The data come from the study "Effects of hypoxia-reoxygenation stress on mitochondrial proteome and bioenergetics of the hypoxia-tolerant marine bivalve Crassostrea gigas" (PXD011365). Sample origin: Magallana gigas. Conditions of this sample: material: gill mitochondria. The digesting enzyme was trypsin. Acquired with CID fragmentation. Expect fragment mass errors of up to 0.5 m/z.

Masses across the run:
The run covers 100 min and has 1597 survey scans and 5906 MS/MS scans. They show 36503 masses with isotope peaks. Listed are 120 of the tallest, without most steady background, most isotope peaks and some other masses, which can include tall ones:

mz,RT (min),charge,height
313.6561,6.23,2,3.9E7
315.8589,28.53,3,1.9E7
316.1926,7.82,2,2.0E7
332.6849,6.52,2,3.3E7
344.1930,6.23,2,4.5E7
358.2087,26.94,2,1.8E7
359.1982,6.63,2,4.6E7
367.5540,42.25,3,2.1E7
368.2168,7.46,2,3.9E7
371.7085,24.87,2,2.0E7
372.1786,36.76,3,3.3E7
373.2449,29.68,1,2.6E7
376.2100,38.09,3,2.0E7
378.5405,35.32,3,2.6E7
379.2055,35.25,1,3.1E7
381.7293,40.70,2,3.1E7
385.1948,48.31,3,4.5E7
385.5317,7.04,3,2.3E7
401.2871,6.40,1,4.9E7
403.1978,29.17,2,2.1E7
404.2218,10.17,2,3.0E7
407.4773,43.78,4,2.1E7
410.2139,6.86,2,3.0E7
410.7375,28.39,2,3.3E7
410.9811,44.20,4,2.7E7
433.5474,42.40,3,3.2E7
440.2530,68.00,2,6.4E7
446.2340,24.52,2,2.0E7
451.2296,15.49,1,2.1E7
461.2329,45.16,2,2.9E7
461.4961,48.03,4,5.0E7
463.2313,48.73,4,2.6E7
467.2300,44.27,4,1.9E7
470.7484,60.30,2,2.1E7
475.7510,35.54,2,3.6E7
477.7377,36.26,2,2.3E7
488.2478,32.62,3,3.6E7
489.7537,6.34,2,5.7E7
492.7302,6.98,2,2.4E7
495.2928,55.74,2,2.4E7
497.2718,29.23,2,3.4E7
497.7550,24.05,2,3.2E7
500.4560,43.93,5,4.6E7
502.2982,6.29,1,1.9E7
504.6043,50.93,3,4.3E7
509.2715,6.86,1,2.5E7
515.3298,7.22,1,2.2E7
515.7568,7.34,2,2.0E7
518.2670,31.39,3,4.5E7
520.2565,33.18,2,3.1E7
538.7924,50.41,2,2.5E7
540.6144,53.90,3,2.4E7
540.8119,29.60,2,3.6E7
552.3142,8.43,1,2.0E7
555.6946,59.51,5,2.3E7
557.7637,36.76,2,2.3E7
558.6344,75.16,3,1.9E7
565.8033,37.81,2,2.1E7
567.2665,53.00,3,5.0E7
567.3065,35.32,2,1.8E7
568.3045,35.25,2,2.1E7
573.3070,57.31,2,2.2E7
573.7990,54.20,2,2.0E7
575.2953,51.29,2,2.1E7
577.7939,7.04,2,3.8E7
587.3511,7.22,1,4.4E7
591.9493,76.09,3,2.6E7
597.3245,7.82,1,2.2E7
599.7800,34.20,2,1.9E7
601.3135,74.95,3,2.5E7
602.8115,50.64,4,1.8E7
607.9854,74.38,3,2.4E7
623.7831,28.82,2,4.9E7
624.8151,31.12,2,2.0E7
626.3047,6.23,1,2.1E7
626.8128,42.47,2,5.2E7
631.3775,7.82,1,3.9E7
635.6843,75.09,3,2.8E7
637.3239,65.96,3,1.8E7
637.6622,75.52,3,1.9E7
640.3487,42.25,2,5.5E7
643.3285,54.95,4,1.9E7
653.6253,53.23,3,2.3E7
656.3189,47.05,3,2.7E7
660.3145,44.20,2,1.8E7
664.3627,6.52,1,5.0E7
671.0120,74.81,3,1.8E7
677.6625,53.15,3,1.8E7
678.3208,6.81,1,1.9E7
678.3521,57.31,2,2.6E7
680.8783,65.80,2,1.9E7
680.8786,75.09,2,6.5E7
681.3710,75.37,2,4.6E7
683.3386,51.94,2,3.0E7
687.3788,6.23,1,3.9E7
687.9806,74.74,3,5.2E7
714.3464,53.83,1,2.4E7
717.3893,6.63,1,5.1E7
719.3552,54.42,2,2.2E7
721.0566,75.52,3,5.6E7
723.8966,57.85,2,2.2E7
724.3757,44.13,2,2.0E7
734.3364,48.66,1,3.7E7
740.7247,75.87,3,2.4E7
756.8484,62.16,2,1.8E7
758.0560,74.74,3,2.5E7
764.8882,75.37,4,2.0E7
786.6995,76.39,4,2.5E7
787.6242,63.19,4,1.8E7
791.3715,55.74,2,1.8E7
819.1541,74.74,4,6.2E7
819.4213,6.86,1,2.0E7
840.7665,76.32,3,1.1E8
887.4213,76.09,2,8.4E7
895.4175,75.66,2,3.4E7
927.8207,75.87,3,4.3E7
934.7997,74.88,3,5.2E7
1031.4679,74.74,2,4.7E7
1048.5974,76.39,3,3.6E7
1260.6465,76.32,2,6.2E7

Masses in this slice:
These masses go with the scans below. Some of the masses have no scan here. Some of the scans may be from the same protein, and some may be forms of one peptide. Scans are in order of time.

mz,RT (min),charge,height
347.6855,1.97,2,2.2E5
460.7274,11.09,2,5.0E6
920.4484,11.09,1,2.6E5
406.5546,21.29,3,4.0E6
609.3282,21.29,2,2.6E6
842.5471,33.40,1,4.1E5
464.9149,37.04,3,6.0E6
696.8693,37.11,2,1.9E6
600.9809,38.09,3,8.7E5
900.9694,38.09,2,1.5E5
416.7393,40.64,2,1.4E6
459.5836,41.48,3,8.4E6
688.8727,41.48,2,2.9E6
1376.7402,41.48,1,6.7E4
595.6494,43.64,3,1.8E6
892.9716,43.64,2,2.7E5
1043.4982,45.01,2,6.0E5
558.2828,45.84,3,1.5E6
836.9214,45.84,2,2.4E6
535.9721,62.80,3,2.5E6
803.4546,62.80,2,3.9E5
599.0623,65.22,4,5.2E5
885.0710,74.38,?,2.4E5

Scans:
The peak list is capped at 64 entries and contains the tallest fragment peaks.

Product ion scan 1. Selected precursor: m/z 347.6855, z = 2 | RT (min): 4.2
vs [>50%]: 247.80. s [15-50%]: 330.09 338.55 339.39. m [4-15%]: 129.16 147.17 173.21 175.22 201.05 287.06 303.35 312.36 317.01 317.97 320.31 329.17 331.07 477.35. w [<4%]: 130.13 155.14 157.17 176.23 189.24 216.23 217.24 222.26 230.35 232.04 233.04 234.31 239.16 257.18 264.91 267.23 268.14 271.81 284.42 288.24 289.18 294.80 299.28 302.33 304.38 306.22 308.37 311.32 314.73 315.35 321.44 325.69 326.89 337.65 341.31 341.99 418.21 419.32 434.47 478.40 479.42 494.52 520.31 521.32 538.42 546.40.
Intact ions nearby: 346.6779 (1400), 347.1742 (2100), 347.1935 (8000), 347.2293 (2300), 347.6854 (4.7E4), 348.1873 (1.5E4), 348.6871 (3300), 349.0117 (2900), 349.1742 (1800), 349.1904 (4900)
Ions assigned: nothing assigned
Suggested sequence: unknown

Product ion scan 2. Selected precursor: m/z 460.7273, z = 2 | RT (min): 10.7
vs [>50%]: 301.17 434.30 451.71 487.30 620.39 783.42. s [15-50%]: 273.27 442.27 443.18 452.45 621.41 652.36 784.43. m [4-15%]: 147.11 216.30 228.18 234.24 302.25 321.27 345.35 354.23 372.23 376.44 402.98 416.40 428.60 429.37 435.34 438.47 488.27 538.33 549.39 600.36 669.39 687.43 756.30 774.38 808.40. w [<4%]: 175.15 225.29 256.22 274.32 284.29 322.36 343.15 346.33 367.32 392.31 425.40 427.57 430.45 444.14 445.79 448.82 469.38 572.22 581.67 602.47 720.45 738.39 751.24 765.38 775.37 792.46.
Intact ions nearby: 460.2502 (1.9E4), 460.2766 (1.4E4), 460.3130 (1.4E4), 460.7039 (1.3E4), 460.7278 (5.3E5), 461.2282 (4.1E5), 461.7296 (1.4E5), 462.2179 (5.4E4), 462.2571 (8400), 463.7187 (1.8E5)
Ions assigned: 147.11 -> y1 +K, 234.24 -> y2 +S, 321.27 -> y3 +S, 434.30 -> y4 +L, 549.39 -> y5 +D, 620.39 -> y6 +A, 783.42 -> y7 +Y, 301.17 -> b2 +HY, 372.23 -> b3 +A, 487.30 -> b4 +D, 600.36 -> b5 +L, 687.43 -> b6 +S, 774.38 -> b7 +S, 416.40 -> y4-H2O, 602.47 -> y6-H2O, 765.38 -> y7-H2O, 354.23 -> b3-H2O, 669.39 -> b6-H2O, 756.30 -> b7-H2O, 273.27 -> a2, 451.71 -> parent-H2O²⁺, 435.34 -> y4 13C, 488.27 -> b4 13C, 621.41 -> y6 13C, 775.37 -> b7 13C, 784.43 -> y7 13C
Suggested sequence: HYADLSSK
Assignment confidence: 0.99
Lower-ranked matches: none
Source protein: Nucleoside diphosphate kinase (CGI_10021159, K1RHA5, Magallana gigas)

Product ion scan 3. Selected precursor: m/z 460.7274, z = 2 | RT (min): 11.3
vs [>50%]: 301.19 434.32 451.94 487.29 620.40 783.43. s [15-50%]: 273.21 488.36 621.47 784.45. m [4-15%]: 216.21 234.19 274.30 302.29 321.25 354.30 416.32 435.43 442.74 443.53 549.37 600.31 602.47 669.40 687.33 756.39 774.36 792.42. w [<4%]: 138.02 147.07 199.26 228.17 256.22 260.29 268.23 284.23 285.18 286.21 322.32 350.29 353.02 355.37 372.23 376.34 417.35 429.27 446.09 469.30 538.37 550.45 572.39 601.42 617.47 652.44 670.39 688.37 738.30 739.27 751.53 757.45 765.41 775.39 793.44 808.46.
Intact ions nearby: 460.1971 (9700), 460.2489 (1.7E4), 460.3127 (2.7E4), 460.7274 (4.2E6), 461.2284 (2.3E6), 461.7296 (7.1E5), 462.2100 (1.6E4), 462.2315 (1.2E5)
Same precursor as scan 2. The peaks in common include scan 2's b7, y1, y2, y3, y4, y5, y6 and y7.
Ions assigned: 147.07 -> y1 +K, 234.19 -> y2 +S, 321.25 -> y3 +S, 434.32 -> y4 +L, 549.37 -> y5 +D, 620.40 -> y6 +A, 783.43 -> y7 +Y, 301.19 -> b2 +HY, 372.23 -> b3 +A, 487.29 -> b4 +D, 600.31 -> b5 +L, 687.33 -> b6 +S, 774.36 -> b7 +S, 216.21 -> y2-H2O, 416.32 -> y4-H2O, 765.41 -> y7-H2O, 354.30 -> b3-H2O, 469.30 -> b4-H2O, 669.40 -> b6-H2O, 756.39 -> b7-H2O, 273.21 -> a2, 451.94 -> parent-H2O²⁺, 355.37 -> b3-H2O 13C, 435.43 -> y4 13C, 488.36 -> b4 13C, 550.45 -> y5 13C, 601.42 -> b5 13C, 621.47 -> y6 13C, 670.39 -> b6-H2O 13C, 688.37 -> b6 13C, 757.45 -> b7-H2O 13C, 775.39 -> b7 13C, 784.45 -> y7 13C
Suggested sequence: HYADLSSK
Assignment confidence: 0.99
Lower-ranked matches: none
Source protein: Nucleoside diphosphate kinase (CGI_10021159, K1RHA5, Magallana gigas)

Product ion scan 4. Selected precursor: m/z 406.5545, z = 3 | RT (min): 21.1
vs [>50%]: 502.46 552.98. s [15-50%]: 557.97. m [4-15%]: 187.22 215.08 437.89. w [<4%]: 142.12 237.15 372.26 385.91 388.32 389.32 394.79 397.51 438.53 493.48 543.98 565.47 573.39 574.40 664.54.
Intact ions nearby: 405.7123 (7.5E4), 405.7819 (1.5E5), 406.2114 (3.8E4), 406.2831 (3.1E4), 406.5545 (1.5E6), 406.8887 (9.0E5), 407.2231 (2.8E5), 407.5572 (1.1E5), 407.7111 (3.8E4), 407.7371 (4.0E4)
Ions assigned: 437.89 -> y7²⁺, 502.46 -> y8²⁺ +E, 552.98 -> y9²⁺ +T, 215.08 -> b2 +IT, 493.48 -> y8-H2O²⁺, 543.98 -> y9-H2O²⁺, 187.22 -> a2
Suggested sequence: ITEAREELTR
Assignment confidence: 0.90
Lower-ranked matches: none
Source protein: ADP-ribosylation factor (A0A8W8MRV1, Magallana gigas)

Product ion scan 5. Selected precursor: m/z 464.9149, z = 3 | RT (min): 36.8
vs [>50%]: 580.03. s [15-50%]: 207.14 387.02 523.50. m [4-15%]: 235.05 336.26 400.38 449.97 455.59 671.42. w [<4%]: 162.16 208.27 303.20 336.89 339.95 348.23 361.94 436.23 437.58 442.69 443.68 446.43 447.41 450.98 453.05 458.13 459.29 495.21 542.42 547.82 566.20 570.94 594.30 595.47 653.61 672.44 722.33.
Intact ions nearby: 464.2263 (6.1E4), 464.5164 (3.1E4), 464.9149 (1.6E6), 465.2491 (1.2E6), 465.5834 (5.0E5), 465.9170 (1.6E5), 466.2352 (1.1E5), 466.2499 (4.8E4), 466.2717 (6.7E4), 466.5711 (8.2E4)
Ions assigned: 671.42 -> y6, 336.26 -> y6²⁺, 400.38 -> y7²⁺ +K, 449.97 -> y8²⁺ +V, 523.50 -> y9²⁺ +M(ox), 580.03 -> y10²⁺ +I, 387.02 -> y10³⁺, 235.05 -> b2 +SF, 495.21 -> b4 +IM(ox), 594.30 -> b5 +V, 722.33 -> b6 +K, 361.94 -> b6²⁺, 570.94 -> y10-H2O²⁺, 207.14 -> a2, 595.47 -> b5 13C, 672.44 -> y6 13C
Suggested sequence: SFIM(ox)VKPDGVQR
Assignment confidence: 0.99
Lower-ranked matches: none
Source protein: Nucleoside diphosphate kinase (CGI_10021159, K1RHA5, Magallana gigas)

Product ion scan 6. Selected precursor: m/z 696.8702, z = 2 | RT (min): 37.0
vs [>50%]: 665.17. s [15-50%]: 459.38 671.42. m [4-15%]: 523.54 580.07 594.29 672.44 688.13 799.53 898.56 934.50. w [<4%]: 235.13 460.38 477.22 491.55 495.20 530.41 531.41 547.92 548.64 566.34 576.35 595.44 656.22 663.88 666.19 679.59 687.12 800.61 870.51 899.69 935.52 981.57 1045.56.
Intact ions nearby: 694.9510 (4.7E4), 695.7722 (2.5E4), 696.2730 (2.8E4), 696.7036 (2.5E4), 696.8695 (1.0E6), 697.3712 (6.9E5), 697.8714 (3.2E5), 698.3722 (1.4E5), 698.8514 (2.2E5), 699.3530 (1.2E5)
Same neutral mass as scan 5, at another charge and at about the same time. The peaks in common include that scan's b2, b4, b5, y6, y9²⁺ and y10²⁺.
Ions assigned: 459.38 -> y4, 671.42 -> y6 +PD, 799.53 -> y7 +K, 898.56 -> y8 +V, 523.54 -> y9²⁺ +M(ox), 580.07 -> y10²⁺ +I, 235.13 -> b2 +SF, 495.20 -> b4 +IM(ox), 594.29 -> b5 +V, 934.50 -> b8 +KPD, 477.22 -> b4-H2O, 576.35 -> b5-H2O, 688.13 -> parent-H2O²⁺, 460.38 -> y4 13C, 595.44 -> b5 13C, 672.44 -> y6 13C, 800.61 -> y7 13C, 899.69 -> y8 13C, 935.52 -> b8 13C
Suggested sequence: SFIM(ox)VKPDGVQR
Assignment confidence: 0.99
Lower-ranked matches: none
Source protein: Nucleoside diphosphate kinase (CGI_10021159, K1RHA5, Magallana gigas)

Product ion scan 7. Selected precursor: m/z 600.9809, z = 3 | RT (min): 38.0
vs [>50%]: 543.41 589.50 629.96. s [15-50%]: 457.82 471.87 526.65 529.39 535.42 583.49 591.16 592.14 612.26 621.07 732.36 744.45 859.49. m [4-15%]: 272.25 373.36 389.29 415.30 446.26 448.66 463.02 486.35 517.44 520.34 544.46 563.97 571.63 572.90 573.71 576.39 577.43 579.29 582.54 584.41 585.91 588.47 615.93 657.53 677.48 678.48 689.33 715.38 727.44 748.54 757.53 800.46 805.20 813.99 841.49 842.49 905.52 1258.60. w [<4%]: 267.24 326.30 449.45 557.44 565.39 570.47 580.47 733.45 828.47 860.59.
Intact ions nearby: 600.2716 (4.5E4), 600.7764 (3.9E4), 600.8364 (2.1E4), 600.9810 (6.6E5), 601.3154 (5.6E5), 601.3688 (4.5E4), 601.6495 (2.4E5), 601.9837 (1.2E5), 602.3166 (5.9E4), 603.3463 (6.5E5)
Ions assigned: 543.41 -> y5, 272.25 -> y5²⁺, 657.53 -> y6 +N, 744.45 -> y7 +S, 859.49 -> y8 +D, 535.42 -> y10²⁺ +PL, 592.14 -> y11²⁺ +N, 517.44 -> b5, 732.36 -> b7 +TN, 415.30 -> b8²⁺ +P, 471.87 -> b9²⁺ +L, 529.39 -> b10²⁺ +D, 572.90 -> b11²⁺ +S, 1258.60 -> b12 +N, 629.96 -> b12²⁺, 757.53 -> b15²⁺ +PGT, 813.99 -> b16²⁺ +I, 727.44 -> y7-NH3, 841.49 -> y8-H2O, 842.49 -> y8-NH3, 583.49 -> y11-H2O²⁺, 715.38 -> b7-NH3, 463.02 -> b9-H2O²⁺, 520.34 -> b10-H2O²⁺, 563.97 -> b11-H2O²⁺, 621.07 -> b12-H2O²⁺, 748.54 -> b15-H2O²⁺, 678.48 -> y13²⁺ or b13²⁺, 544.46 -> y5 13C, 733.45 -> b7 13C, 860.59 -> y8 13C
Suggested sequence: KM(ox)LGATNPLDSNPGTIR
Assignment confidence: 0.99
Lower-ranked matches: none
Source protein: Nucleoside diphosphate kinase (CGI_10021159, K1RHA5, Magallana gigas)

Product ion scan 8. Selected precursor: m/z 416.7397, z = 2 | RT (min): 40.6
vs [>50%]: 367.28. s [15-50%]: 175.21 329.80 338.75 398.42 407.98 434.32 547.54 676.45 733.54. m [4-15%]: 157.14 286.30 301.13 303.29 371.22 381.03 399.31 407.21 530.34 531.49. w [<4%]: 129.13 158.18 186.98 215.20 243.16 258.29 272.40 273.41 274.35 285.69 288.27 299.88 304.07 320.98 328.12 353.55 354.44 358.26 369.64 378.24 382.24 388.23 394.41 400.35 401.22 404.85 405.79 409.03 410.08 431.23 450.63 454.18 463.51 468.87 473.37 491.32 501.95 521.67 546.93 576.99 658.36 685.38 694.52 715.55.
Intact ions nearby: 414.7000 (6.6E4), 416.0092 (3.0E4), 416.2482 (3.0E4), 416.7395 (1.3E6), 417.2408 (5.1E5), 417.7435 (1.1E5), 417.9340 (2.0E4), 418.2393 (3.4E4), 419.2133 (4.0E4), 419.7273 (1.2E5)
Ions assigned: 175.21 -> y1 +R, 303.29 -> y2 +K, 434.32 -> y3 +M, 547.54 -> y4 +I, 676.45 -> y5 +E, 338.75 -> y5²⁺, 733.54 -> y6 +G, 367.28 -> y6²⁺, 157.14 -> b2 +VG, 399.31 -> b4 +EI, 715.55 -> y6-H2O, 129.13 -> a2, 258.29 -> a3, 286.30 -> b3 or y2-NH3, 329.80 -> b6²⁺ or y5-H2O²⁺, 407.98 -> parent-H2O²⁺, 400.35 -> b4 13C
Suggested sequence: VGEIMKR
Assignment confidence: 0.99
Lower-ranked matches: none
Source protein: Nucleoside diphosphate kinase (CGI_10021159, K1RHA5, Magallana gigas)

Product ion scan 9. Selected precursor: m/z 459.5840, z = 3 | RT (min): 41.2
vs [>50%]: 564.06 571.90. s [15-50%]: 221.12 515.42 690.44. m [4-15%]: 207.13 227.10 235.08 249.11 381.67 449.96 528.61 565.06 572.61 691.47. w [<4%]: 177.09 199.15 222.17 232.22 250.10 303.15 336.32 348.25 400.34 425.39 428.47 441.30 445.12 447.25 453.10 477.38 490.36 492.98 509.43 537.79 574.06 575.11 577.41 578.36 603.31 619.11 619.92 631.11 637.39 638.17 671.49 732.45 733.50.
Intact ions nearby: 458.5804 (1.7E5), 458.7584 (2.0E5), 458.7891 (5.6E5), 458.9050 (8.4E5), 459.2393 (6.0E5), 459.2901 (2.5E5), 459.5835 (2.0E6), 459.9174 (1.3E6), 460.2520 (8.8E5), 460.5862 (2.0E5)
Against scan 5, this peptide measures about 15.99 Da lighter. Shared peaks include that scan's b2, y6, y6²⁺, y7²⁺ and y8²⁺. Shifted by that mass, divided by the ion's charge: that scan's y9²⁺ to 515.42, y10²⁺ to 571.90, y10³⁺ to 381.67.
Ions assigned: 671.49 -> y6, 336.32 -> y6²⁺, 400.34 -> y7²⁺ +K, 449.96 -> y8²⁺ +V, 515.42 -> y9²⁺ +M, 571.90 -> y10²⁺ +I, 381.67 -> y10³⁺, 235.08 -> b2 +SF, 348.25 -> b3 +I, 207.13 -> a2
Suggested sequence: SFIMVKPDGVQR
Assignment confidence: 0.99
Lower-ranked matches: none
Source protein: Nucleoside diphosphate kinase (CGI_10021159, K1RHA5, Magallana gigas)

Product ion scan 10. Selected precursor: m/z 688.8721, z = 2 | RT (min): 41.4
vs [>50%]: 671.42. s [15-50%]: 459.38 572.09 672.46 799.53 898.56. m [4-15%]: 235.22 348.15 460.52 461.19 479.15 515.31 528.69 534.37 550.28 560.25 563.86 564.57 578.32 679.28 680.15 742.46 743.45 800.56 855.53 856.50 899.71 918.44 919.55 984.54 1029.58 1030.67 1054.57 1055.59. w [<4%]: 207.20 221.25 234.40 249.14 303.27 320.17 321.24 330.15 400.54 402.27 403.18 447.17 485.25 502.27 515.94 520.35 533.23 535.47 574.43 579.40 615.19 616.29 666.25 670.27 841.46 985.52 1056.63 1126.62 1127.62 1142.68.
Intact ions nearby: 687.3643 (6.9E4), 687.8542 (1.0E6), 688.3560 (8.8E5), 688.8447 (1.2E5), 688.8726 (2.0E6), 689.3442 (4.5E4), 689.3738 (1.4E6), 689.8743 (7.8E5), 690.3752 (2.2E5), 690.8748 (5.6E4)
The same neutral mass as scan 9, at another charge and at about the same time. The peaks in common include scan 9's b2, b3, y6, y9²⁺ and y10²⁺.
Ions assigned: 303.27 -> y2 +QR, 402.27 -> y3 +V, 459.38 -> y4 +G, 574.43 -> y5 +D, 671.42 -> y6 +P, 799.53 -> y7 +K, 898.56 -> y8 +V, 1029.58 -> y9 +M, 515.31 -> y9²⁺, 1142.68 -> y10 +I, 572.09 -> y10²⁺, 235.22 -> b2 +SF, 348.15 -> b3 +I, 479.15 -> b4 +M, 578.32 -> b5 +V, 918.44 -> b8 +KPD, 330.15 -> b3-H2O, 461.19 -> b4-H2O, 560.25 -> b5-H2O, 207.20 -> a2, 320.17 -> a3, 550.28 -> a5, 460.52 -> y4 13C, 579.40 -> b5 13C, 672.46 -> y6 13C, 800.56 -> y7 13C, 899.71 -> y8 13C, 919.55 -> b8 13C, 1030.67 -> y9 13C
Suggested sequence: SFIMVKPDGVQR
Assignment confidence: 0.99
Lower-ranked matches: none
Source protein: Nucleoside diphosphate kinase (CGI_10021159, K1RHA5, Magallana gigas)

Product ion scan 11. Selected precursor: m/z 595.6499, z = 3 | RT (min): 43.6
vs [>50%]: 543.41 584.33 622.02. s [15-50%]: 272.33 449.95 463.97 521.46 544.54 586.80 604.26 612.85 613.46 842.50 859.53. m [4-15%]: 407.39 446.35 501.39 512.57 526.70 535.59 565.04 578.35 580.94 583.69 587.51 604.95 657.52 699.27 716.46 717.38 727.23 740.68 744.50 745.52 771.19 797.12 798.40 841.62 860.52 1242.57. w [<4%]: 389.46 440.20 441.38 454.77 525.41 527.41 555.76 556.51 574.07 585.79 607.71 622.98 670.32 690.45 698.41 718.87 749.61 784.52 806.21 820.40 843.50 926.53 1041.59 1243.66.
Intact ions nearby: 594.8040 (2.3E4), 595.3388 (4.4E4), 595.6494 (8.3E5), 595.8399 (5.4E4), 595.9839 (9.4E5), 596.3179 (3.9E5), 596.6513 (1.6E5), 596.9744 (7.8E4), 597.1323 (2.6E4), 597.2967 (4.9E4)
Relative to scan 7, this peptide measures about 15.99 Da lighter. Recurring here: that scan's y5, y5²⁺, y6, y7, y8 and y10²⁺. Shifted by that mass, divided by the ion's charge: scan 7's b5 to 501.39, b7 to 716.46, b8²⁺ to 407.39, b9²⁺ to 463.97, b10²⁺ to 521.46.
Ions assigned: 389.46 -> y3 +TIR, 446.35 -> y4 +G, 543.41 -> y5 +P, 272.33 -> y5²⁺, 657.52 -> y6 +N, 744.50 -> y7 +S, 859.53 -> y8 +D, 535.59 -> y10²⁺ +PL, 501.39 -> b5, 716.46 -> b7 +TN, 407.39 -> b8²⁺ +P, 926.53 -> b9 +L, 463.97 -> b9²⁺, 1041.59 -> b10 +D, 521.46 -> b10²⁺, 565.04 -> b11²⁺ +S, 1242.57 -> b12 +N, 622.02 -> b12²⁺, 749.61 -> b15²⁺ +PGT, 806.21 -> b16²⁺ +I, 525.41 -> y5-H2O, 842.50 -> y8-NH3, 584.33 -> b6-H2O, 612.85 -> b12-H2O²⁺, 526.70 -> y10-H2O²⁺ or y10-NH3²⁺, 583.69 -> y11-H2O²⁺ or y11-NH3²⁺, 544.54 -> y5 13C, 717.38 -> b7 13C, 745.52 -> y7 13C, 843.50 -> y8-NH3 13C, 860.52 -> y8 13C, 1243.66 -> b12 13C
Suggested sequence: KMLGATNPLDSNPGTIR
Assignment confidence: 0.99
Lower-ranked matches: none
Source protein: Nucleoside diphosphate kinase (CGI_10021159, K1RHA5, Magallana gigas)

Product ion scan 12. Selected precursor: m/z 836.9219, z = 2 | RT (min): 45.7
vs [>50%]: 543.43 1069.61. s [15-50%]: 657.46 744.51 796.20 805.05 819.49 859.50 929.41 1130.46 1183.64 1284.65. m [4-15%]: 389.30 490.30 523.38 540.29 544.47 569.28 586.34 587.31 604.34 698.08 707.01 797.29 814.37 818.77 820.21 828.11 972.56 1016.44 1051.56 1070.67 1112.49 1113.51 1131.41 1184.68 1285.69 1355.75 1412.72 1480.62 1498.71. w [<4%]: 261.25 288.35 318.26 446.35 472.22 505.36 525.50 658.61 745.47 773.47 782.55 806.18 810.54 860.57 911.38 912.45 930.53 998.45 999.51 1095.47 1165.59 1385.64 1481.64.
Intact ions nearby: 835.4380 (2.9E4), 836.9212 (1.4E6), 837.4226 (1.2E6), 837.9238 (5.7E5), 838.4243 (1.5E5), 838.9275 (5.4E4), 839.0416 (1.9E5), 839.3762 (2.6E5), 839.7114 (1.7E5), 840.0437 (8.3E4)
Against scan 7, this peptide measures about 128.09 Da lighter. Recurring here: scan 7's y5, y6, y7 and y8. Moved by the same mass: that scan's b7 to 604.34 (b6 here), b12 to 1130.46 (b11 here).
Ions assigned: 288.35 -> y2 +IR, 446.35 -> y4 +GT, 543.43 -> y5 +P, 657.46 -> y6 +N, 744.51 -> y7 +S, 859.50 -> y8 +D, 972.56 -> y9 +L, 1069.61 -> y10 +P, 1183.64 -> y11 +N, 1355.75 -> y13 +AT, 1412.72 -> y14 +G, 707.01 -> y14²⁺, 261.25 -> b2 +M(ox)L, 318.26 -> b3 +G, 490.30 -> b5 +AT, 604.34 -> b6 +N, 814.37 -> b8 +PL, 929.41 -> b9 +D, 1016.44 -> b10 +S, 1130.46 -> b11 +N, 1385.64 -> b14 +PGT, 1498.71 -> b15 +I, 1051.56 -> y10-H2O, 1165.59 -> y11-H2O, 698.08 -> y14-H2O²⁺, 472.22 -> b5-H2O, 586.34 -> b6-H2O, 911.38 -> b9-H2O, 998.45 -> b10-H2O, 1112.49 -> b11-H2O, 1284.65 -> b13 or y12, 828.11 -> parent-H2O²⁺, 544.47 -> y5 13C, 658.61 -> y6 13C, 745.47 -> y7 13C, 860.57 -> y8 13C, 930.53 -> b9 13C, 1070.67 -> y10 13C, 1131.41 -> b11 13C, 1184.68 -> y11 13C
Suggested sequence: M(ox)LGATNPLDSNPGTIR
Assignment confidence: 0.99
Lower-ranked matches: none
Source protein: Nucleoside diphosphate kinase (CGI_10021159, K1RHA5, Magallana gigas)

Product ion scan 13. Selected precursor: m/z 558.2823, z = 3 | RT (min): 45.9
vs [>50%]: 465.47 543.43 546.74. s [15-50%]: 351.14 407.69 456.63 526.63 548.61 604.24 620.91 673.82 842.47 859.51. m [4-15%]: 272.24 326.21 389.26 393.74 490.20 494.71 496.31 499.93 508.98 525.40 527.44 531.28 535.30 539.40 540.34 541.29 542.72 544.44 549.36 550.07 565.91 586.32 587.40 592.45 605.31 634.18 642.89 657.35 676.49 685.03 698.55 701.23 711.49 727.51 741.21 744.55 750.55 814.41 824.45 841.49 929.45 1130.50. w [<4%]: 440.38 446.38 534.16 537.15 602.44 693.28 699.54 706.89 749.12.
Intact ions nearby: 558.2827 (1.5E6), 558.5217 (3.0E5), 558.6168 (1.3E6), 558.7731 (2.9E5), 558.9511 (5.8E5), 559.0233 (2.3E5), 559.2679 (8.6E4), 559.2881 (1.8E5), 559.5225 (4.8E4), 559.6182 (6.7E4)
Same neutral mass as scan 12, at another charge and at about the same time. The peaks in common include scan 12's b9, b11, y4, y5, y6, y7, y8 and y14²⁺.
Ions assigned: 446.38 -> y4, 543.43 -> y5 +P, 272.24 -> y5²⁺, 657.35 -> y6 +N, 744.55 -> y7 +S, 859.51 -> y8 +D, 535.30 -> y10²⁺ +PL, 592.45 -> y11²⁺ +N, 706.89 -> y14²⁺ +GAT, 490.20 -> b5, 604.24 -> b6 +N, 701.23 -> b7 +P, 814.41 -> b8 +L, 407.69 -> b8²⁺, 929.45 -> b9 +D, 465.47 -> b9²⁺, 508.98 -> b10²⁺ +S, 1130.50 -> b11 +N, 565.91 -> b11²⁺, 525.40 -> y5-H2O, 727.51 -> y7-NH3, 841.49 -> y8-H2O, 842.47 -> y8-NH3, 586.32 -> b6-H2O, 741.21 -> b15-H2O²⁺, 544.44 -> y5 13C, 605.31 -> b6 13C
Suggested sequence: M(ox)LGATNPLDSNPGTIR
Assignment confidence: 0.99
Lower-ranked matches: none
Source protein: Nucleoside diphosphate kinase (CGI_10021159, K1RHA5, Magallana gigas)

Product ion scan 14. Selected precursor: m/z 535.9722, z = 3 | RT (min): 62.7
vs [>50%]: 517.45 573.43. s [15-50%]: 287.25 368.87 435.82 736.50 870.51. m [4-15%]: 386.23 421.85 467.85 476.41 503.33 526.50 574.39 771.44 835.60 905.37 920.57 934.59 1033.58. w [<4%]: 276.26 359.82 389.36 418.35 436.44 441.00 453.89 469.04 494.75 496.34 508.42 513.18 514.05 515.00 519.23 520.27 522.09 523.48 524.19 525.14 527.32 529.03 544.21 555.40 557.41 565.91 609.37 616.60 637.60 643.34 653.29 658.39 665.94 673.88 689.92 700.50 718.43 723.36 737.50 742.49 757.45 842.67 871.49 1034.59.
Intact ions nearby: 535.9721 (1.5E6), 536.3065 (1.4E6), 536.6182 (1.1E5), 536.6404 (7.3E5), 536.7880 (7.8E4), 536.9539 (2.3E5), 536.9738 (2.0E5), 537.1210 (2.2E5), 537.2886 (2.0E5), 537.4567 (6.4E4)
Ions assigned: 276.26 -> y2 +TR, 389.36 -> y3 +L, 476.41 -> y4 +S, 573.43 -> y5 +P, 287.25 -> y5²⁺, 736.50 -> y6 +Y, 368.87 -> y6²⁺, 835.60 -> y7 +V, 418.35 -> y7²⁺, 453.89 -> y8²⁺ +A, 689.92 -> y12²⁺, 503.33 -> y13³⁺ +K, 700.50 -> b6, 771.44 -> b7 +A, 386.23 -> b7²⁺, 870.51 -> b8 +V, 435.82 -> b8²⁺, 1033.58 -> b9 +Y, 517.45 -> b9²⁺, 565.91 -> b10²⁺ +P, 665.94 -> b12²⁺ +SL, 555.40 -> y5-H2O, 718.43 -> y6-H2O, 574.39 -> y5 13C, 737.50 -> y6 13C, 871.49 -> b8 13C, 1034.59 -> b9 13C
Suggested sequence: VKFPDIAVYPSLTR
Assignment confidence: 0.99
Lower-ranked matches: none
Source protein: Plancitoxin-1 (A0A8W8LCQ8, Magallana gigas)

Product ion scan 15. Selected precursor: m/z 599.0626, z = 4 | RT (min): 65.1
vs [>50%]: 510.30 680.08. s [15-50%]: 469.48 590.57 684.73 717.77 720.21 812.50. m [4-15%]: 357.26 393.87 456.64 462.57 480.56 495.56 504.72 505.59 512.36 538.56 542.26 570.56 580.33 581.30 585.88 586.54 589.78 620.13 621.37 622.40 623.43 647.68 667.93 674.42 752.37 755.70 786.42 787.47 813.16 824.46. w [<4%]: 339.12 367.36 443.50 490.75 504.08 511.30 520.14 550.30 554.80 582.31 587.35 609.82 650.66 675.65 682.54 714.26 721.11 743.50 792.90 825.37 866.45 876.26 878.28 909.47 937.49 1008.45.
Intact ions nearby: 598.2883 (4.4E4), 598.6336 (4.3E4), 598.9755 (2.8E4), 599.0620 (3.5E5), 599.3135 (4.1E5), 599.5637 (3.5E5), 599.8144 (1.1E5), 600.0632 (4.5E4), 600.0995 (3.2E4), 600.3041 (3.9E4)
Ions assigned: 512.36 -> y4, 682.54 -> y6 +GL, 570.56 -> y10²⁺, 620.13 -> y11²⁺ +V, 684.73 -> y12²⁺ +E, 720.21 -> y13²⁺ +A, 755.70 -> y14²⁺ +A, 812.50 -> y15²⁺ +N, 542.26 -> y15³⁺, 585.88 -> y16³⁺ +M, 647.68 -> y18³⁺ +NA, 680.08 -> y19³⁺ +P, 717.77 -> y20³⁺ +L, 339.12 -> b3-H2O, 550.30 -> b5-H2O, 752.37 -> b7-H2O, 1008.45 -> b10-H2O
Suggested sequence: QDLPNAMNAAEVTDKLGLHSLR
Assignment confidence: 0.99
Lower-ranked matches: none
Source protein: ADP-ribosylation factor (A0A8W8MRV1, Magallana gigas)

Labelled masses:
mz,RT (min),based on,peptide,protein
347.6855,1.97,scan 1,unassigned,-
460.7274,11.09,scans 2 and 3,HYADLSSK,Nucleoside diphosphate kinase (K1RHA5)
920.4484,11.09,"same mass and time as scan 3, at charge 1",HYADLSSK,Nucleoside diphosphate kinase (K1RHA5)
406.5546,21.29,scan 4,ITEAREELTR,ADP-ribosylation factor (A0A8W8MRV1)
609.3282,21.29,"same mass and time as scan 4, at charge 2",ITEAREELTR,ADP-ribosylation factor (A0A8W8MRV1)
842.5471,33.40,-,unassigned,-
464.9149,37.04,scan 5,SFIM(ox)VKPDGVQR,Nucleoside diphosphate kinase (K1RHA5)
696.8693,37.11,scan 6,SFIM(ox)VKPDGVQR,Nucleoside diphosphate kinase (K1RHA5)
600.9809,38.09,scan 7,KM(ox)LGATNPLDSNPGTIR,Nucleoside diphosphate kinase (K1RHA5)
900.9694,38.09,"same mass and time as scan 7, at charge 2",KM(ox)LGATNPLDSNPGTIR,Nucleoside diphosphate kinase (K1RHA5)
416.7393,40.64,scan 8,VGEIMKR,Nucleoside diphosphate kinase (K1RHA5)
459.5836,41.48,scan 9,SFIMVKPDGVQR,Nucleoside diphosphate kinase (K1RHA5)
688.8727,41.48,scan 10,SFIMVKPDGVQR,Nucleoside diphosphate kinase (K1RHA5)
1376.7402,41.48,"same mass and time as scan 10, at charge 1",SFIMVKPDGVQR,Nucleoside diphosphate kinase (K1RHA5)
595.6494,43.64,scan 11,KMLGATNPLDSNPGTIR,Nucleoside diphosphate kinase (K1RHA5)
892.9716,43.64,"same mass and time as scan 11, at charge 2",KMLGATNPLDSNPGTIR,Nucleoside diphosphate kinase (K1RHA5)
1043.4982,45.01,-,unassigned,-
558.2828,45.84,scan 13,M(ox)LGATNPLDSNPGTIR,Nucleoside diphosphate kinase (K1RHA5)
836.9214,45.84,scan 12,M(ox)LGATNPLDSNPGTIR,Nucleoside diphosphate kinase (K1RHA5)
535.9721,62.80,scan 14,VKFPDIAVYPSLTR,Plancitoxin-1 (A0A8W8LCQ8)
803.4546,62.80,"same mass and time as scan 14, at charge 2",VKFPDIAVYPSLTR,Plancitoxin-1 (A0A8W8LCQ8)
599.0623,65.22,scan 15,QDLPNAMNAAEVTDKLGLHSLR,ADP-ribosylation factor (A0A8W8MRV1)
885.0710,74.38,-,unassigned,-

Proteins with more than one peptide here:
- Scans 2, 3, 5, 6, 7, 8, 9, 10, 11, 12 and 13: 5 peptides of Nucleoside diphosphate kinase (CGI_10021159, K1RHA5, Magallana gigas). These scans cover residues 8-19, 22-28, 52-59 and 90-106 of its 153 residues.
- Scans 4 and 15: 2 peptides of ADP-ribosylation factor (A0A8W8MRV1, Magallana gigas). These scans cover residues 100-109 and 128-149 of its 182 residues.